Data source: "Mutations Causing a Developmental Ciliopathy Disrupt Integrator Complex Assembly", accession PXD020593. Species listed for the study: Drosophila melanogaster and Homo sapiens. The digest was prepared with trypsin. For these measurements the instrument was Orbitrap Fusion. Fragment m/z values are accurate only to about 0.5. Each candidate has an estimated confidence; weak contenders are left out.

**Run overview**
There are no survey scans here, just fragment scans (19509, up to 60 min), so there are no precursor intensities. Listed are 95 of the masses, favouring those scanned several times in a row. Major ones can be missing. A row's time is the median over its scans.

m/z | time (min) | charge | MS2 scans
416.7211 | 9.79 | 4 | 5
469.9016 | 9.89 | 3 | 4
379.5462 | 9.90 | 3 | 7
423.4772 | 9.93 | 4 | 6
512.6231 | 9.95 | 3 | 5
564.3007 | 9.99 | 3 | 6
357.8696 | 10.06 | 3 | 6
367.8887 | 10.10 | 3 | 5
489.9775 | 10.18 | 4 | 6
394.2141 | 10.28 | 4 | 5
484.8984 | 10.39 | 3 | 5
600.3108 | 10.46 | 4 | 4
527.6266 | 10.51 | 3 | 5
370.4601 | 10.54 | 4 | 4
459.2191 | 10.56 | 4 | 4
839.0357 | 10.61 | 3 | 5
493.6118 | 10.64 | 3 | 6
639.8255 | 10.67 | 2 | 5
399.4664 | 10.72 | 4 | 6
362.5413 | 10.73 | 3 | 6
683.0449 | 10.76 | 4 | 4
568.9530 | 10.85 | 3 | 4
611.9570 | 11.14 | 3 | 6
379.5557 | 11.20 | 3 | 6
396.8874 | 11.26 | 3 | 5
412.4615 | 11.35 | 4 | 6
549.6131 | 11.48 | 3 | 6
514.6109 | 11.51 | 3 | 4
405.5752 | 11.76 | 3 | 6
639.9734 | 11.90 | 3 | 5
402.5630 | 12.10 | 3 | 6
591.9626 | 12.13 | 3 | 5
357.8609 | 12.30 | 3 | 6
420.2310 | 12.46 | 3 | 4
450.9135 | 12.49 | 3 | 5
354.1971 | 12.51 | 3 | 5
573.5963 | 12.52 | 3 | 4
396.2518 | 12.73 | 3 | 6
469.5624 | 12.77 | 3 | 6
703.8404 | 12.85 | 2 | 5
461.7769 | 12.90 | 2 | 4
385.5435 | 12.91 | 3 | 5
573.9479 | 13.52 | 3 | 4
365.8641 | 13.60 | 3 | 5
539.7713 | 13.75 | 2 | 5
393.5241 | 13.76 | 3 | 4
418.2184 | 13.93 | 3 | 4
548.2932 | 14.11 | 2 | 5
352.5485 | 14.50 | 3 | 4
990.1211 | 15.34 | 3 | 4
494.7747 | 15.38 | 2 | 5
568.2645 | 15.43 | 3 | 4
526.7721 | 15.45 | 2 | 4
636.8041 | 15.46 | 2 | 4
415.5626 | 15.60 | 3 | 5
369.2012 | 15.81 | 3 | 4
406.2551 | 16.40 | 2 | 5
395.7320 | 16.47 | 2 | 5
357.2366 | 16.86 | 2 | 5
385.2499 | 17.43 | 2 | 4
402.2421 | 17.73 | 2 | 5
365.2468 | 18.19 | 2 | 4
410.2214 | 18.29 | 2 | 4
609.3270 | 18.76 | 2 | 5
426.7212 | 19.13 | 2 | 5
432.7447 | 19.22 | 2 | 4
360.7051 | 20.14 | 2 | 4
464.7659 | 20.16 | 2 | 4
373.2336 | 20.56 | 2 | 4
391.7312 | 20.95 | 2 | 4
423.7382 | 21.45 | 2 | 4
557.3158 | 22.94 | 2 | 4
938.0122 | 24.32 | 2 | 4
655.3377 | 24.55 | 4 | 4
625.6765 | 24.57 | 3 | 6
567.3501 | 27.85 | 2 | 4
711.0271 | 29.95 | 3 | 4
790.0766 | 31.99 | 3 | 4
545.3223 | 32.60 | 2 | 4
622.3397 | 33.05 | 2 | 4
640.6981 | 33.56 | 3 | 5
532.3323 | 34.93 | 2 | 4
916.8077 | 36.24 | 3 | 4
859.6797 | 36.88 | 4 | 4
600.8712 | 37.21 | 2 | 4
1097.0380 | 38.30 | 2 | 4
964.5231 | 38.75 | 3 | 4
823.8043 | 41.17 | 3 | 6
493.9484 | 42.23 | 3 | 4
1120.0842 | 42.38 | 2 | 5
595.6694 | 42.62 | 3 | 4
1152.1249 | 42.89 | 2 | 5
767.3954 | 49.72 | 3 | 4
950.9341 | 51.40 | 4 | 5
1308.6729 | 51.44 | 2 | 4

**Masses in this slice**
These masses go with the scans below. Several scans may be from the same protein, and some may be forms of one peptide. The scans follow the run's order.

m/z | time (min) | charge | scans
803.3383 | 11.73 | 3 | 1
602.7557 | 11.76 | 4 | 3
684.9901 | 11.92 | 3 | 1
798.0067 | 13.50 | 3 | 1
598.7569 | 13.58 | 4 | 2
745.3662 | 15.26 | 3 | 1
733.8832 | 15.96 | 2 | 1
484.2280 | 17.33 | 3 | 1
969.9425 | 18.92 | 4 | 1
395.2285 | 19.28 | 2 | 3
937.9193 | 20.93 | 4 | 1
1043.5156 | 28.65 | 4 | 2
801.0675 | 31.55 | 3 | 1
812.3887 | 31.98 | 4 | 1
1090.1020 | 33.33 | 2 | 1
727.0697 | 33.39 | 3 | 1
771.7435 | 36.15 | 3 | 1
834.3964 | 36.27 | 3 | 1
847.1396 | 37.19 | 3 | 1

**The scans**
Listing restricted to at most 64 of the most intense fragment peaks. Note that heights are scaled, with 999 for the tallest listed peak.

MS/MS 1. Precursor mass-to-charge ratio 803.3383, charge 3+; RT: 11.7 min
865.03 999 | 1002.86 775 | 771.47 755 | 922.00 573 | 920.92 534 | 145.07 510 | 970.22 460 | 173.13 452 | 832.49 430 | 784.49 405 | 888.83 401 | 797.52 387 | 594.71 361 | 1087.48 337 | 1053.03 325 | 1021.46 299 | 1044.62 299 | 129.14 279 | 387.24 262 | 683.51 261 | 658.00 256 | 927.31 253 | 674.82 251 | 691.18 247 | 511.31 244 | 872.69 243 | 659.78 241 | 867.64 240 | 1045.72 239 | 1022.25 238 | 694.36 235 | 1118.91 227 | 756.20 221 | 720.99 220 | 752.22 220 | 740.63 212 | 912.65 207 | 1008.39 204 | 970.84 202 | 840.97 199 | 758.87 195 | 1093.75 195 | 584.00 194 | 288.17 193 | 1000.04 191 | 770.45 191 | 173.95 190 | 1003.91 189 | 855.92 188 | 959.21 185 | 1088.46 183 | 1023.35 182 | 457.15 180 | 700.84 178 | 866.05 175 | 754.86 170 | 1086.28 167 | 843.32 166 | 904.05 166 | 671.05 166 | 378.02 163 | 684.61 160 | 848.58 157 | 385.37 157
Suggested sequence: TAMTYIC[Carbamidomethyl]GEC[Carbamidomethyl]HHENEM[Oxidation]RPR
P(correct): 0.90
Not ruled out: none
Peak labels:
145.07,a2
173.13,b2
288.17,y4^2
387.24,b4-H2O
594.71,b10^2
691.18,y10^2
756.20,y11^2
784.49,y12^2
797.52,precursor-H2O^3
920.92,y14^2
1002.86,y15^2
1053.03,y16^2
1118.91,y17^2

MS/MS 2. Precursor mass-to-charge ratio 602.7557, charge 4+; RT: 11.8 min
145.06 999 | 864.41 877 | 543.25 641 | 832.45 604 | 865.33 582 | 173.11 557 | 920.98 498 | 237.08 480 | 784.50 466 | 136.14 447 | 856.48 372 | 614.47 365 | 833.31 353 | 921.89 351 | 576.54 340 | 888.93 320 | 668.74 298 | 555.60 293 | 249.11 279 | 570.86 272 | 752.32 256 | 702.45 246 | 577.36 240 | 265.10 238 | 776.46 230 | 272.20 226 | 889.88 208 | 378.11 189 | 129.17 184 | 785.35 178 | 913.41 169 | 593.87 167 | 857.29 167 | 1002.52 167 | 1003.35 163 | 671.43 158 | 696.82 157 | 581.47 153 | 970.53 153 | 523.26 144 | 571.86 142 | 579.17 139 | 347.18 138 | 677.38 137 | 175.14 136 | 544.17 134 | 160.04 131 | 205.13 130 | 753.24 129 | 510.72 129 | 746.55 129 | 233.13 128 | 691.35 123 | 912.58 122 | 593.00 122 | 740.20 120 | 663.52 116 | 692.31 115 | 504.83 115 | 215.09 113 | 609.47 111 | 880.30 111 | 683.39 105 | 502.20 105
The same neutral mass as scan 1, at another charge and at about the same time. Shared peaks include scan 1's b2, y10^2, y12^2, y14^2 and y15^2.
Suggested sequence: TAMTYIC[Carbamidomethyl]GEC[Carbamidomethyl]HHENEM[Oxidation]RPR
P(correct): 0.95
Not ruled out: none
Peak labels:
136.14,Imm-Y
145.06,a2
173.11,b2
175.14,y1
272.20,y2
576.54,y13^3
614.47,y14^3
691.35,y10^2
702.45,y16^3
784.50,y12^2
864.41,y13^2
880.30,b8-H2O
920.98,y14^2
1002.52,y15^2

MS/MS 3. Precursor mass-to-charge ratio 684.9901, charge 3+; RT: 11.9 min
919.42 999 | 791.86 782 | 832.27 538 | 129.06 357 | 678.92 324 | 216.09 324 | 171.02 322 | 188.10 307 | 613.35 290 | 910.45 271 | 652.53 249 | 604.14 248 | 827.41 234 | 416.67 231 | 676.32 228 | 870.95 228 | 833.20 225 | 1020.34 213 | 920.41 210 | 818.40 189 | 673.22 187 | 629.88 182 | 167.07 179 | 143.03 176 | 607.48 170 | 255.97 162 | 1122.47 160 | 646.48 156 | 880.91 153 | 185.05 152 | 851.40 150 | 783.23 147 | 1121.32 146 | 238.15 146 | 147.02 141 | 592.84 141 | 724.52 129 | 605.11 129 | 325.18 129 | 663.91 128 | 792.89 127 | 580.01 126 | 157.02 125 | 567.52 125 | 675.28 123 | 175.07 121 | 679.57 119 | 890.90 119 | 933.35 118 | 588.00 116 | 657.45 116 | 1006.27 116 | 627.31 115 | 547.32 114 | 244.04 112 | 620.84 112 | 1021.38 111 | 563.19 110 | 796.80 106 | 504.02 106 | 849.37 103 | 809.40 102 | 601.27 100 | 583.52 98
Suggested sequence: NTPSAPVQHTSTPMGSGNNR
P(correct): 0.99
Not ruled out: none
Peak labels:
157.02,y1-H2O or b3^2
175.07,y1
188.10,a2
216.09,b2
416.67,y8^2
547.32,y5
604.14,y6
605.11,y6 isotope
613.35,y18^3
629.88,y12^2
678.92,precursor-H2O^3
791.86,y15^2
827.41,y16^2
832.27,y8
833.20,y8 isotope
870.95,y17^2
919.42,y18^2
933.35,y9
1020.34,y10
1021.38,y10 isotope
1121.32,y11

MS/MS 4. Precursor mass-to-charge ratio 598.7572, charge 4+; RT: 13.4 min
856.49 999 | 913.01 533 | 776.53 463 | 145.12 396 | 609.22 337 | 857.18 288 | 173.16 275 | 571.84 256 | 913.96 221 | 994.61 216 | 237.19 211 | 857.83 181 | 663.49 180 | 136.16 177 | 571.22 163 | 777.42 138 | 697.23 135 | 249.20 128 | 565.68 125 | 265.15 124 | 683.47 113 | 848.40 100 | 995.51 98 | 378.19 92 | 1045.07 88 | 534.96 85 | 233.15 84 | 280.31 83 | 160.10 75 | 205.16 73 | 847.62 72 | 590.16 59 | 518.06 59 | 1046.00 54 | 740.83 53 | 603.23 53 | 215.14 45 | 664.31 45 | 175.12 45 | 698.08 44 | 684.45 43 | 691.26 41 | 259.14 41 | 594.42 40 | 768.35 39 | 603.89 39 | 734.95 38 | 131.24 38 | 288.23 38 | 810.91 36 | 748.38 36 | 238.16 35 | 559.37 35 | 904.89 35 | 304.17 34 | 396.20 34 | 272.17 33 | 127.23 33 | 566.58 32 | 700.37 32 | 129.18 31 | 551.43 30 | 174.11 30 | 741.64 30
Against scan 1, this peptide measures about 15.99 Da lighter. The peaks in common include scan 1's b2. Shifted by that mass, divided by the ion's charge: scan 1's y4^2 to 280.31, y10^2 to 683.47, y12^2 to 776.53, y14^2 to 913.01, y15^2 to 994.61.
Suggested sequence: TAMTYIC[Carbamidomethyl]GEC[Carbamidomethyl]HHENEMRPR
P(correct): 0.99
Not ruled out: none
Peak labels:
136.16,Imm-Y
145.12,a2
173.16,b2
175.12,y1
272.17,y2
280.31,y4^2
304.17,b3
534.96,y8^2
559.37,y4
609.22,y14^3
683.47,y10^2
697.23,y16^3
776.53,y12^2
856.49,y13^2
913.01,y14^2
994.61,y15^2
1045.07,y16^2

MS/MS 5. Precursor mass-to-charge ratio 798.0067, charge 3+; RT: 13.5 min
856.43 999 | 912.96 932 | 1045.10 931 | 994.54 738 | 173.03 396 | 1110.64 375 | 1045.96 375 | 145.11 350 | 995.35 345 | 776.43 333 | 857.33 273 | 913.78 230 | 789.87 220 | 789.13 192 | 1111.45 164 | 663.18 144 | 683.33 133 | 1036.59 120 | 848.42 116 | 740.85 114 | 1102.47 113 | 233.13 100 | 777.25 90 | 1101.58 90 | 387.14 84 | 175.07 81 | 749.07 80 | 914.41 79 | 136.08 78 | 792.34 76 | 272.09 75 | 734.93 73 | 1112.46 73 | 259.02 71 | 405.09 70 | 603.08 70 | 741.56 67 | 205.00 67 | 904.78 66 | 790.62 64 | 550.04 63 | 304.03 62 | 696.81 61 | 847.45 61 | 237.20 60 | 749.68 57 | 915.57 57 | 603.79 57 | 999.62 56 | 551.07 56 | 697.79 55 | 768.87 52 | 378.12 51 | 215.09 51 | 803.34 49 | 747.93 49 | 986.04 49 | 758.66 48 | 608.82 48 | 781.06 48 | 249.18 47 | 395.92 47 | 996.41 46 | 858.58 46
Same neutral mass as scan 4, at another charge and at about the same time. Shared peaks include that scan's y1, y2, y10^2, y12^2, y13^2, y14^2, y15^2 and y16^2.
Suggested sequence: TAMTYIC[Carbamidomethyl]GEC[Carbamidomethyl]HHENEMRPR
P(correct): 0.99
Not ruled out: none
Peak labels:
136.08,Imm-Y
145.11,a2
173.03,b2
175.07,y1
272.09,y2
304.03,b3
387.14,b4-H2O
405.09,b4
663.18,b11^2 or b6-H2O
683.33,y10^2
740.85,y17^3
747.93,y11^2
776.43,y12^2
856.43,y13^2
912.96,y14^2
914.41,y7-NH3
915.57,y7-NH3 isotope
994.54,y15^2
1045.10,y16^2
1101.58,y17-H2O^2
1110.64,y17^2

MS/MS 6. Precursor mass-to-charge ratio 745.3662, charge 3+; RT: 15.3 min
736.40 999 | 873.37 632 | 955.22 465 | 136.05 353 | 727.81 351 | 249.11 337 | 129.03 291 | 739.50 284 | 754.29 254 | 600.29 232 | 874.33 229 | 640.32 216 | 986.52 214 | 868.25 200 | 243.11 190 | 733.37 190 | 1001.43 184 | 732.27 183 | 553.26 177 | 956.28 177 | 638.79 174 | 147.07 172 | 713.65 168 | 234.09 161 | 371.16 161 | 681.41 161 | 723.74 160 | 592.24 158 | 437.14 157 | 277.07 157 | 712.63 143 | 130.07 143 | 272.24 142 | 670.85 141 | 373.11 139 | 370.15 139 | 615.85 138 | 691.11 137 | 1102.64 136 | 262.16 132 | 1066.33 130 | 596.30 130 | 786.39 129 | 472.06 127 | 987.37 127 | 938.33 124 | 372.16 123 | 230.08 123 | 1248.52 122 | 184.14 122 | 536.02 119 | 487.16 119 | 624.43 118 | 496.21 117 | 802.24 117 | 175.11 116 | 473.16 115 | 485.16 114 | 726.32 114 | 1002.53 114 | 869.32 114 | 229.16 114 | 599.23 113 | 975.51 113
Suggested sequence: VRVESC[Carbamidomethyl]AALGSEDKPQSWSK
P(correct): 0.99
Not ruled out: none
Peak labels:
129.03,y1-H2O or b2^2
147.07,y1
234.09,y2
437.14,b8^2
553.26,b5-H2O
596.30,y10^2
615.85,y11-H2O^2
681.41,y12^2
712.63,y19^3
732.27,y6
739.50,precursor-H2O^3
873.37,b8
874.33,b8 isotope
975.51,y8
986.52,b9
987.37,b9 isotope
1001.43,b18^2
1248.52,y11

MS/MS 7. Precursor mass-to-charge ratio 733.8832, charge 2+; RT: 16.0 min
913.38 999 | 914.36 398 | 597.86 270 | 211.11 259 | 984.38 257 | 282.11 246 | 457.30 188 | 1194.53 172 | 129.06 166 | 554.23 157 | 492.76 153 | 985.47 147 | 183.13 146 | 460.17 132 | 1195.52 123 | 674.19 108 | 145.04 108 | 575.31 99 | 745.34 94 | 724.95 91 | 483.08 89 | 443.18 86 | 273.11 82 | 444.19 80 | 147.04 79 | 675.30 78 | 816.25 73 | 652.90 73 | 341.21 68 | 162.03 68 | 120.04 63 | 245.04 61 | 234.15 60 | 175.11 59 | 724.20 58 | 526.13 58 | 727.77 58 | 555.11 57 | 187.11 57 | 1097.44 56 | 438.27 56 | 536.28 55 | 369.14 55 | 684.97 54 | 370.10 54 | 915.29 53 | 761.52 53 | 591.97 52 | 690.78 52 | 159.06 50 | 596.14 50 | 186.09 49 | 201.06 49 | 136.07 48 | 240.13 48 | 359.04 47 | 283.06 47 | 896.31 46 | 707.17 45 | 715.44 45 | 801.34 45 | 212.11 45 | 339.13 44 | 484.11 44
Suggested sequence: SGQPLAPAAVDAGNAK
P(correct): 0.99
Not ruled out: none
Peak labels:
129.06,y1-H2O
145.04,b2
147.04,y1
201.06,y2-NH3
245.04,a3
273.11,b3
370.10,b4
443.18,y5-NH3
457.30,y10^2
460.17,y5
483.08,b5
492.76,y11^2
526.13,a6
536.28,b6-H2O
554.23,b6
555.11,b6 isotope
575.31,y6
597.86,y13^2
674.19,y7
724.95,precursor-H2O^2
745.34,y8
816.25,y9
896.31,y10-NH3
913.38,y10
914.36,y10 isotope
984.38,y11
985.47,y11 isotope
1097.44,y12
1194.53,y13
1195.52,y13 isotope

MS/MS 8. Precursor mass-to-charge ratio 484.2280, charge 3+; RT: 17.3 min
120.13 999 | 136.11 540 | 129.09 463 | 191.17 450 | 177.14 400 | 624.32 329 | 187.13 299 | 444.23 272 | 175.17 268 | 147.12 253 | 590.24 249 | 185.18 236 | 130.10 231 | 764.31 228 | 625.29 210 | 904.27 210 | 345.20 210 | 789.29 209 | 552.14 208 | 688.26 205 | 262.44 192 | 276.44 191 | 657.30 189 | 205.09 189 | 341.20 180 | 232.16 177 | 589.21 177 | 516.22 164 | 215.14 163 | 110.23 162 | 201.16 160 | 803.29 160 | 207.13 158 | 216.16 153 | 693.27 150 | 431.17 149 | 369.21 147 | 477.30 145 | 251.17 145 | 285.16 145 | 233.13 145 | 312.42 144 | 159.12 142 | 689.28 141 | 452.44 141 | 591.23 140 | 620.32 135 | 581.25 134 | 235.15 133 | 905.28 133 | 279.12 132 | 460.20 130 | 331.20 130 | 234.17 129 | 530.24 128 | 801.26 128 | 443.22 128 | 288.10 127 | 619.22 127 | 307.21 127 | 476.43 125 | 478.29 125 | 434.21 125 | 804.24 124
Suggested sequence: AFNTLDGTDFHGR
P(correct): 0.65
Not ruled out: none
Peak labels:
120.13,Imm-F
175.17,y1
191.17,a2
232.16,y2
369.21,y3
434.21,b4
516.22,y4
530.24,b5-NH3
789.29,y7
904.27,y8
905.28,y8 isotope

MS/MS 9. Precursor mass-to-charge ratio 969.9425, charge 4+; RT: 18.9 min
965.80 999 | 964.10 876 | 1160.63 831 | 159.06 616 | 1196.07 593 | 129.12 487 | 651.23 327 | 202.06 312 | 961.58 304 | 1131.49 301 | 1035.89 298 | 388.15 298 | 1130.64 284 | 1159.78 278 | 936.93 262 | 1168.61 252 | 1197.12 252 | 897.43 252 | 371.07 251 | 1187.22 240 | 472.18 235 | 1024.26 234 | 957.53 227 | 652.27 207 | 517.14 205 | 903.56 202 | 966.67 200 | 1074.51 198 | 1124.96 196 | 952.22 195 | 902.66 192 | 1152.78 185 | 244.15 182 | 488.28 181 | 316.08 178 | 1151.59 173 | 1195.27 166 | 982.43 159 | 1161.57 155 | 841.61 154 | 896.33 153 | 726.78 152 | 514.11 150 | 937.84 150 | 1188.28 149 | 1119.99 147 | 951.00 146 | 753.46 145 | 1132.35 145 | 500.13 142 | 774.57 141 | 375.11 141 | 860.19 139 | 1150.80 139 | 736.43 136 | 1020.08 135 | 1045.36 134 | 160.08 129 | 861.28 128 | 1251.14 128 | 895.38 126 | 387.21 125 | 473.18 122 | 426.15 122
Suggested sequence: KFVLGEVTADHNSDSSTPANHNSNTNANMNEEYLR
P(correct): 0.90
Not ruled out: none
Peak labels:
375.11,b3
387.21,b7^2
488.28,b4
965.80,precursor-H2O^4
1045.36,y18^2
1152.78,b22-H2O^2
1196.07,b23-H2O^2

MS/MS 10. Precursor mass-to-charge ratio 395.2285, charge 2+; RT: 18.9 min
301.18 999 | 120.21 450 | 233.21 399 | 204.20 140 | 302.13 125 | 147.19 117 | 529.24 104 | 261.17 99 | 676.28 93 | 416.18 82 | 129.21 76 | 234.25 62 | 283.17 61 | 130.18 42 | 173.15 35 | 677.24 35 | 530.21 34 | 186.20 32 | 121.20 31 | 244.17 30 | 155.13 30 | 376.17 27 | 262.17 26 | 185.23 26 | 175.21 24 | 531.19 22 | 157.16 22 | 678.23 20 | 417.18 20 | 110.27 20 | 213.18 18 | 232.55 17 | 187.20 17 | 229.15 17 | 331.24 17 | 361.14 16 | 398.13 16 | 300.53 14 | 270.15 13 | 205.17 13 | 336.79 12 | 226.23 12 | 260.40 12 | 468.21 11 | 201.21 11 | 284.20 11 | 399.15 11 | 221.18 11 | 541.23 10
Suggested sequence: LFIDPGK
P(correct): 0.99
Not ruled out: none
Peak labels:
120.21,Imm-F
147.19,y1
186.20,y2-H2O
204.20,y2
233.21,a2
244.17,b2-NH3
261.17,b2
283.17,y3-H2O
301.18,y3
416.18,y4
417.18,y4 isotope
529.24,y5
530.21,y5 isotope
676.28,y6
677.24,y6 isotope

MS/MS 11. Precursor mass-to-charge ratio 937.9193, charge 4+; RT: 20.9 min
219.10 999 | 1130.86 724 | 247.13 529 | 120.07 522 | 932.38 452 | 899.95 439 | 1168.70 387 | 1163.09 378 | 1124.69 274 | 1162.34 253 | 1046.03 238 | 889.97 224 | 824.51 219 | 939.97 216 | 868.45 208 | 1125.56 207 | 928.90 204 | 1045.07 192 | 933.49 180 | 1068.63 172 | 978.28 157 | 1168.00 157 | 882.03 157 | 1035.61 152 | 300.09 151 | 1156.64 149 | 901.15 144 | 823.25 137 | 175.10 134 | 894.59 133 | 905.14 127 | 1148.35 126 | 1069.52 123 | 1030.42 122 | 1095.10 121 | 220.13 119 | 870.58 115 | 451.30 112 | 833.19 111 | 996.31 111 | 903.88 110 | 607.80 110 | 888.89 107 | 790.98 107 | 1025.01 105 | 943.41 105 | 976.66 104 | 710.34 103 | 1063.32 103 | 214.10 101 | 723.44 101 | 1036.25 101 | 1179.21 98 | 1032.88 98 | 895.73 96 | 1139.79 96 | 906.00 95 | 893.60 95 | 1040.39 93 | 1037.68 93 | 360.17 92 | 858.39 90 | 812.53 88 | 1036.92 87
Relative to scan 9, this peptide measures about 128.09 Da lighter. Recurring here: that scan's y18^2. Shifted by that mass: scan 9's b3 to 247.13 (b2 here), b4 to 360.17 (b3 here).
Suggested sequence: FVLGEVTADHNSDSSTPANHNSNTNANMNEEYLR
P(correct): 0.99
Not ruled out: none
Peak labels:
120.07,Imm-F
175.10,y1
219.10,a2
247.13,b2
360.17,b3
451.30,y3
823.25,y6
903.88,y15^2
932.38,b9
933.49,b9 isotope
939.97,y25^3
978.28,y26^3
1040.39,b20^2
1045.07,y18^2
1068.63,y8 or y29^3
1130.86,y31^3

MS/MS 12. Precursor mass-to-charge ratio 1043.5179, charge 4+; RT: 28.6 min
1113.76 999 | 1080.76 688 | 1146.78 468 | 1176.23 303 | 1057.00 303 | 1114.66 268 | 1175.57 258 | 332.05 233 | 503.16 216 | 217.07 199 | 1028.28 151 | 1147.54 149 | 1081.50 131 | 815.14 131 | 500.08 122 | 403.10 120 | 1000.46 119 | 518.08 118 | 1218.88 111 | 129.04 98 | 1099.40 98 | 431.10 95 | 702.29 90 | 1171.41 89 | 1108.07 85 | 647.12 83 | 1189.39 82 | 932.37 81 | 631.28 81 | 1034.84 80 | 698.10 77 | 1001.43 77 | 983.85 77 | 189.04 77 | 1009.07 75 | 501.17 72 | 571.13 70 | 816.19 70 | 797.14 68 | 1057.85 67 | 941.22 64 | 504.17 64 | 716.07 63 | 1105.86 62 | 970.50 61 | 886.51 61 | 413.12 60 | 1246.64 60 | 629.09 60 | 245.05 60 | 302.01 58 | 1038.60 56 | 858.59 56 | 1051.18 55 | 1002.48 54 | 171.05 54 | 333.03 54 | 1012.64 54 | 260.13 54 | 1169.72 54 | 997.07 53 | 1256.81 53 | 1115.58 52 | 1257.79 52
Suggested sequence: SEDADESVVASGDVTIKEEESYDDKLIFVNAIAKPMAGK
P(correct): 0.90
Not ruled out: none
Peak labels:
129.04,y1-H2O
189.04,a2
217.07,b2
332.05,b3
403.10,b4
500.08,b5-H2O
503.16,y5
504.17,y5 isotope
518.08,b5
629.09,b6-H2O
631.28,y6
647.12,b6
702.29,y7
716.07,b7-H2O
815.14,b8-H2O
816.19,b8-H2O isotope
858.59,y16^2
886.51,y9
932.37,b9
1000.46,y10
1001.43,y10 isotope
1057.00,y29^3
1080.76,y30^3
1081.50,y11-H2O
1099.40,y11
1113.76,y31^3
1146.78,y32^3
1171.41,b22^2
1175.57,y33^3
1218.88,y34^3
1246.64,y12

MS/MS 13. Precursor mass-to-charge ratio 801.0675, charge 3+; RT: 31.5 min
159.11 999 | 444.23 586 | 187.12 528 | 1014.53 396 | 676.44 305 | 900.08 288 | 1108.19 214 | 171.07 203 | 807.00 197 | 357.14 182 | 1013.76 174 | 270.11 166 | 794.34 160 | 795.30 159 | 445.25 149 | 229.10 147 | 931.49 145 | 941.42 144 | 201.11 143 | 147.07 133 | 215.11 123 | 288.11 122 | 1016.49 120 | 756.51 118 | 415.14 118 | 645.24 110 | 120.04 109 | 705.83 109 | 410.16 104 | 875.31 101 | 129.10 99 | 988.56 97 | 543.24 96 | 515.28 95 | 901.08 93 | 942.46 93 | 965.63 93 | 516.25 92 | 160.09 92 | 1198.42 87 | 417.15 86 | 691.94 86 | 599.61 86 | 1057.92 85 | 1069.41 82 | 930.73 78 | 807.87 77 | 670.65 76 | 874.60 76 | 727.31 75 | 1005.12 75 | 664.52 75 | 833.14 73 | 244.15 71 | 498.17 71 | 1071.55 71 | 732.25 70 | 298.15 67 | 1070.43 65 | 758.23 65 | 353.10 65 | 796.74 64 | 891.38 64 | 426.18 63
Suggested sequence: SVTSPMWTEIAEQFGGHVPTVK
P(correct): 0.99
Not ruled out: none
Peak labels:
120.04,Imm-F
129.10,y1-H2O
147.07,y1
187.12,b2
229.10,y2-NH3
270.11,b3-H2O
288.11,b3
357.14,b4-H2O
426.18,y4-H2O
444.23,y4
445.25,y4 isotope
543.24,y5
676.44,y18^3
691.94,y13^2
756.51,y14^2
794.34,y8
807.00,y15^2
833.14,b15^2
900.08,y16^2
941.42,y9
942.46,y9 isotope
965.63,y17^2
1005.12,y18-H2O^2
1057.92,y19^2
1069.41,y10 or b20-H2O^2
1108.19,y20^2

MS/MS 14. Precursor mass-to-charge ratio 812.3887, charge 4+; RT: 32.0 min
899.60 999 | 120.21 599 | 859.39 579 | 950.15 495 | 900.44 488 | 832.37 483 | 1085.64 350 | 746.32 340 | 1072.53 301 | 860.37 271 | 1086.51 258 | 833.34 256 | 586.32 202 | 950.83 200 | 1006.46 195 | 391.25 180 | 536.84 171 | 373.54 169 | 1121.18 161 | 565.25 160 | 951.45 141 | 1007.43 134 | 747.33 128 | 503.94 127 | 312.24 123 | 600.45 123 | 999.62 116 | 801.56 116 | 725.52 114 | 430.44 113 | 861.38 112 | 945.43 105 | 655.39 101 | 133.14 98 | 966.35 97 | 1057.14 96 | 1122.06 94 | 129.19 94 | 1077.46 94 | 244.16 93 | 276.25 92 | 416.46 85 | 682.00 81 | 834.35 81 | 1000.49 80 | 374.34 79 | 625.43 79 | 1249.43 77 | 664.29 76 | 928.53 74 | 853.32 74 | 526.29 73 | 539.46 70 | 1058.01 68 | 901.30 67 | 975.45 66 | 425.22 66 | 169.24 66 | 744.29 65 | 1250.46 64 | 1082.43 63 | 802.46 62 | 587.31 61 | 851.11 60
Suggested sequence: KGETGIC[Carbamidomethyl]IFAGDVTPVDIMC[Carbamidomethyl]HLPAVC[Carbamidomethyl]EEK
P(correct): 0.99
Not ruled out: none
Peak labels:
120.21,Imm-F
276.25,y2
430.44,b8^2
503.94,b9^2
539.46,b10^2
565.25,y4
586.32,b6
587.31,b6 isotope
625.43,b12^2
664.29,y5
725.52,b14^2
744.29,y12^2
746.32,b7
747.33,b7 isotope
801.56,y13^2
832.37,y7
833.34,y7 isotope
851.11,y14^2
859.39,b8
860.37,b8 isotope
899.60,y15^2
945.43,y8
950.15,y16^2
999.62,y17^2
1006.46,b9
1007.43,b9 isotope
1057.14,y18^2
1077.46,b10
1082.43,y9
1085.64,y19^2
1121.18,y20^2
1249.43,b12
1250.46,b12 isotope

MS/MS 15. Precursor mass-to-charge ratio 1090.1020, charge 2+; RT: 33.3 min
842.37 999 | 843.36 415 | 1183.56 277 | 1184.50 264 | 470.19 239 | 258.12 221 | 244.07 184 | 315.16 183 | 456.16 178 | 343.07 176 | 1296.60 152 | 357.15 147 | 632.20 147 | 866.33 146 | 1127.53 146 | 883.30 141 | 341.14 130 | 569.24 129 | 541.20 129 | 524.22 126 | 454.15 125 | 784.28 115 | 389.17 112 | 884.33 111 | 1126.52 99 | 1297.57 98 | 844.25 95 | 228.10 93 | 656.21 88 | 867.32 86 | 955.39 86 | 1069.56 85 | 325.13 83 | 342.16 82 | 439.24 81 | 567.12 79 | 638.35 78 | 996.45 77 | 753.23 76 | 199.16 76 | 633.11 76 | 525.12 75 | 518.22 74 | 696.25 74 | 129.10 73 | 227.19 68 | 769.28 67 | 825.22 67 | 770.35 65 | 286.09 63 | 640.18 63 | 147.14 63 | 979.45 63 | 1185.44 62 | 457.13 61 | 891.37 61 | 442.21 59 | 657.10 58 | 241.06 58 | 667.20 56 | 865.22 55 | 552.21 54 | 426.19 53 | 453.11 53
Suggested sequence: LLNEVSQVLGGNIPINELEK
P(correct): 0.99
Not ruled out: none
Peak labels:
129.10,y1-H2O
147.14,y1
199.16,a2
227.19,b2
258.12,y2-H2O
341.14,b3
389.17,y3
442.21,a4
453.11,b4-NH3
470.19,b4
518.22,y4
541.20,a5
552.21,b5-NH3
569.24,b5
632.20,y5
633.11,y5 isotope
638.35,b6-H2O
656.21,b6
784.28,b7
842.37,y7
843.36,y7 isotope
866.33,b8-NH3
867.32,b8-NH3 isotope
883.30,b8
955.39,y8
979.45,b9-NH3
996.45,b9
1069.56,y9
1126.52,y10
1183.56,y11
1296.60,y12
1297.57,y12 isotope

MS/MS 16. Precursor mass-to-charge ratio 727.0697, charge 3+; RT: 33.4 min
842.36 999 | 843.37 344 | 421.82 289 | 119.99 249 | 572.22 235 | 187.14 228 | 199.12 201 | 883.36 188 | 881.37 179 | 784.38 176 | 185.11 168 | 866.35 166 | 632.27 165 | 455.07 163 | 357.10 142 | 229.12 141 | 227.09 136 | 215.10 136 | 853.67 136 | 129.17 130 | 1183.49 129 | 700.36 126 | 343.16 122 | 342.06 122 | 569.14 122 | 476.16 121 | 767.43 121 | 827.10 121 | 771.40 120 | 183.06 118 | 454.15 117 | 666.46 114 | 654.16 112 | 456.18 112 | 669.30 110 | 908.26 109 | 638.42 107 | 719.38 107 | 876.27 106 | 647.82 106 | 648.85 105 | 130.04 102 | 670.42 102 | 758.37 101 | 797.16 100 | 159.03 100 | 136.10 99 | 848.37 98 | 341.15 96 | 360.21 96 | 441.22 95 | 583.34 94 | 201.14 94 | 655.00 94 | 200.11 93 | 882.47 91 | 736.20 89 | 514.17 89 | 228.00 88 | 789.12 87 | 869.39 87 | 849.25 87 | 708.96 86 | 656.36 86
The same neutral mass as scan 15, at another charge and at about the same time. The peaks in common include that scan's b2, b3, b6, b7, b8, y5, y7 and y11.
Suggested sequence: LLNEVSQVLGGNIPINELEK
P(correct): 0.90
Not ruled out: none
Peak labels:
199.12,a2
227.09,b2
341.15,b3
421.82,y7^2
632.27,y5
656.36,b6
669.30,b13^2
708.96,b14-H2O^2
784.38,b7
842.36,y7
843.37,y7 isotope
866.35,b8-NH3
883.36,b8
1183.49,y11

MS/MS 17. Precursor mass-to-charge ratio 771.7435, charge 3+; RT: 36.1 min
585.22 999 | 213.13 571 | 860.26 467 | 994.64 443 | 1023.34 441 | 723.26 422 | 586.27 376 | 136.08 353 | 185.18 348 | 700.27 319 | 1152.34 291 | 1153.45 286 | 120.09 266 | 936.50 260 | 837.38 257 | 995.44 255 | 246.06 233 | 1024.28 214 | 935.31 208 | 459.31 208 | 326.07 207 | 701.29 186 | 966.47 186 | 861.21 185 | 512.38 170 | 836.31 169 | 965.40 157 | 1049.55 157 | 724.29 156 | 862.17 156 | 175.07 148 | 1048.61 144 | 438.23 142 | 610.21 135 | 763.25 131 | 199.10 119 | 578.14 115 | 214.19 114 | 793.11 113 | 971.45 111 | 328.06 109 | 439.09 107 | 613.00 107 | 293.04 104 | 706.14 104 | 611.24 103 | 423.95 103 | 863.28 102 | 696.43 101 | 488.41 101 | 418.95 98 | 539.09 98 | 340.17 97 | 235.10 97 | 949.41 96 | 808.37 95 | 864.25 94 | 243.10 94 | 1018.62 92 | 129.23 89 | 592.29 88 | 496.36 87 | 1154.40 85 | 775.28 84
Suggested sequence: IVLPPSGVTALIEYC[Carbamidomethyl]DPLEAR
P(correct): 0.99
Not ruled out: none
Peak labels:
136.08,Imm-Y
175.07,y1
185.18,a2
213.13,b2
246.06,y2
293.04,y5^2
326.07,b3
459.31,b10-H2O^2
585.22,y5
586.27,y5 isotope
700.27,y6
701.29,y6 isotope
860.26,y7
861.21,y7 isotope
994.64,y18^2
1023.34,y8
1024.28,y8 isotope
1048.61,b11
1152.34,y9

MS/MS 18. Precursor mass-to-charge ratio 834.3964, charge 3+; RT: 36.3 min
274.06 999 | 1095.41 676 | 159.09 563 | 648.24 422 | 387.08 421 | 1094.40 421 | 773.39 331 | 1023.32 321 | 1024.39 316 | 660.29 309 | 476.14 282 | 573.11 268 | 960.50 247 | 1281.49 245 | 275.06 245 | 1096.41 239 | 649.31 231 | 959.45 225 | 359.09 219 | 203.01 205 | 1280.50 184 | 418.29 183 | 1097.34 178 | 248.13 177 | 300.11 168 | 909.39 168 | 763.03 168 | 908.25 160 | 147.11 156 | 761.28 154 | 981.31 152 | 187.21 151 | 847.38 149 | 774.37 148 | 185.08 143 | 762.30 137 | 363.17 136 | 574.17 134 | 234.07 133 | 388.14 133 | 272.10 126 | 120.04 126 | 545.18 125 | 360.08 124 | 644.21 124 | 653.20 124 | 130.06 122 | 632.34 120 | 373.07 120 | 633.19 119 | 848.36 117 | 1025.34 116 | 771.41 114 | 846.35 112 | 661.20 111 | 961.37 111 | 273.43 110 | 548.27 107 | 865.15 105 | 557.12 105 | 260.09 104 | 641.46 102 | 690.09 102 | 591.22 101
Suggested sequence: ESAHDINMDTWNQWILEAISK
P(correct): 0.90
Not ruled out: none
Peak labels:
130.06,y1-NH3
147.11,y1
159.09,Imm-W
234.07,y2
260.09,a3
274.06,y5^2
387.08,y7^2
418.29,y4
653.20,b6
660.29,y6
661.20,y6 isotope
773.39,y7
774.37,y7 isotope
865.15,b14^2
959.45,y8
981.31,y16^2

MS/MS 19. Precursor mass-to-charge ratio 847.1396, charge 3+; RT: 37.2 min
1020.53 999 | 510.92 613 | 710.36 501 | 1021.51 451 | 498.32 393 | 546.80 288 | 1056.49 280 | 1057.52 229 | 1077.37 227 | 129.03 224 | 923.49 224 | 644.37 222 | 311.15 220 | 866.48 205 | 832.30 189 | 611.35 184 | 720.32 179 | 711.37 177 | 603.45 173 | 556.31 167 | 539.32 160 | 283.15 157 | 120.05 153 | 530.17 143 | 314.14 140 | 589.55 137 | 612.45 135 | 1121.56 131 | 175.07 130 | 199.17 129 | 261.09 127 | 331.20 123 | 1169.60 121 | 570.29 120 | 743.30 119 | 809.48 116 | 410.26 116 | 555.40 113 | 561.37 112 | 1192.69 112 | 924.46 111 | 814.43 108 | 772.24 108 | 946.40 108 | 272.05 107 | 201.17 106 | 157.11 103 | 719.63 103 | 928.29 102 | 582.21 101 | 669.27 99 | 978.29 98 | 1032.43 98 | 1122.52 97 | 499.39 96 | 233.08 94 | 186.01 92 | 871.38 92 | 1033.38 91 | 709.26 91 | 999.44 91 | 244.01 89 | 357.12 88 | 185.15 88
Suggested sequence: NAQKPIGWNTLFLGANAVAEILAK
P(correct): 0.99
Not ruled out: none
Peak labels:
120.05,Imm-F
129.03,y1-H2O
186.01,b2
201.17,y2-NH3
314.14,b3
331.20,y3
539.32,b5
644.37,y6
709.26,b7
743.30,y7
814.43,y8
999.44,y10
1056.49,y11
1057.52,y11 isotope
1169.60,y12

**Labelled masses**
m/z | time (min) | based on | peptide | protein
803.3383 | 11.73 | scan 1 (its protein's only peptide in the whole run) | TAMTYIC[Carbamidomethyl]GEC[Carbamidomethyl]HHENEM[Oxidation]RPR | Polr2K (rests on one peptide)
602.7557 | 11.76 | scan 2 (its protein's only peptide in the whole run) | TAMTYIC[Carbamidomethyl]GEC[Carbamidomethyl]HHENEM[Oxidation]RPR | Polr2K (rests on one peptide)
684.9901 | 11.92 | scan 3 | NTPSAPVQHTSTPMGSGNNR | enok
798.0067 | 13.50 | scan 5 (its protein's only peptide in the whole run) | TAMTYIC[Carbamidomethyl]GEC[Carbamidomethyl]HHENEMRPR | Polr2K (rests on one peptide)
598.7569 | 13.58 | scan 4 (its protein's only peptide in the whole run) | TAMTYIC[Carbamidomethyl]GEC[Carbamidomethyl]HHENEMRPR | Polr2K (rests on one peptide)
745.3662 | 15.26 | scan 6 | VRVESC[Carbamidomethyl]AALGSEDKPQSWSK | SD14970p (Q8MYR4)
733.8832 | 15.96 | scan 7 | SGQPLAPAAVDAGNAK | SD14970p (Q8MYR4)
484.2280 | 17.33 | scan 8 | AFNTLDGTDFHGR (uncertain) | SD14970p (Q8MYR4), if the peptide is right
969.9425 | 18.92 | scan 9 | KFVLGEVTADHNSDSSTPANHNSNTNANMNEEYLR | Vostok
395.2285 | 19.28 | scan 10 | LFIDPGK | Gar1
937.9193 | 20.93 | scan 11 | FVLGEVTADHNSDSSTPANHNSNTNANMNEEYLR | Vostok
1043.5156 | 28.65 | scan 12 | SEDADESVVASGDVTIKEEESYDDKLIFVNAIAKPMAGK | NHP2
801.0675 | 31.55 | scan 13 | SVTSPMWTEIAEQFGGHVPTVK | SD11096p (B3DN79)
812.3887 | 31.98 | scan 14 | KGETGIC[Carbamidomethyl]IFAGDVTPVDIMC[Carbamidomethyl]HLPAVC[Carbamidomethyl]EEK | NHP2
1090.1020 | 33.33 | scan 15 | LLNEVSQVLGGNIPINELEK | Vostok
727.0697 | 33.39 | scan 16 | LLNEVSQVLGGNIPINELEK | Vostok
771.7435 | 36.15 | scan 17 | IVLPPSGVTALIEYC[Carbamidomethyl]DPLEAR | SD14970p (Q8MYR4)
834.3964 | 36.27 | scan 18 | ESAHDINMDTWNQWILEAISK | enok
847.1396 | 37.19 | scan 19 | NAQKPIGWNTLFLGANAVAEILAK | SD14970p (Q8MYR4)

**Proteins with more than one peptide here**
- Scans 3 and 18: 2 peptides of histone acetyltransferase (enok, Q9W1A9, Drosophila melanogaster). These scans cover residues 4-24 and 2186-2205 of its 2291 residues.
- Scans 6, 7, 17 and 19: 4 peptides of SD14970p (CG3335, Q8MYR4, Drosophila melanogaster). These scans cover residues 72-91, 331-346, 471-494 and 581-601 of its 918 residues. Scan 8 may belong here too.
- Scans 9, 11, 15 and 16: 3 peptides of LD26477p (Vostok, Q7K4R2, Drosophila melanogaster). These scans cover residues 38-57 and 115-149 of its 410 residues.
- Scans 12 and 14: 2 peptides of H/ACA ribonucleoprotein complex subunit 2 (NHP2, Q9V3U2, Drosophila melanogaster). These scans cover residues 9-47 and 80-108 of its 160 residues.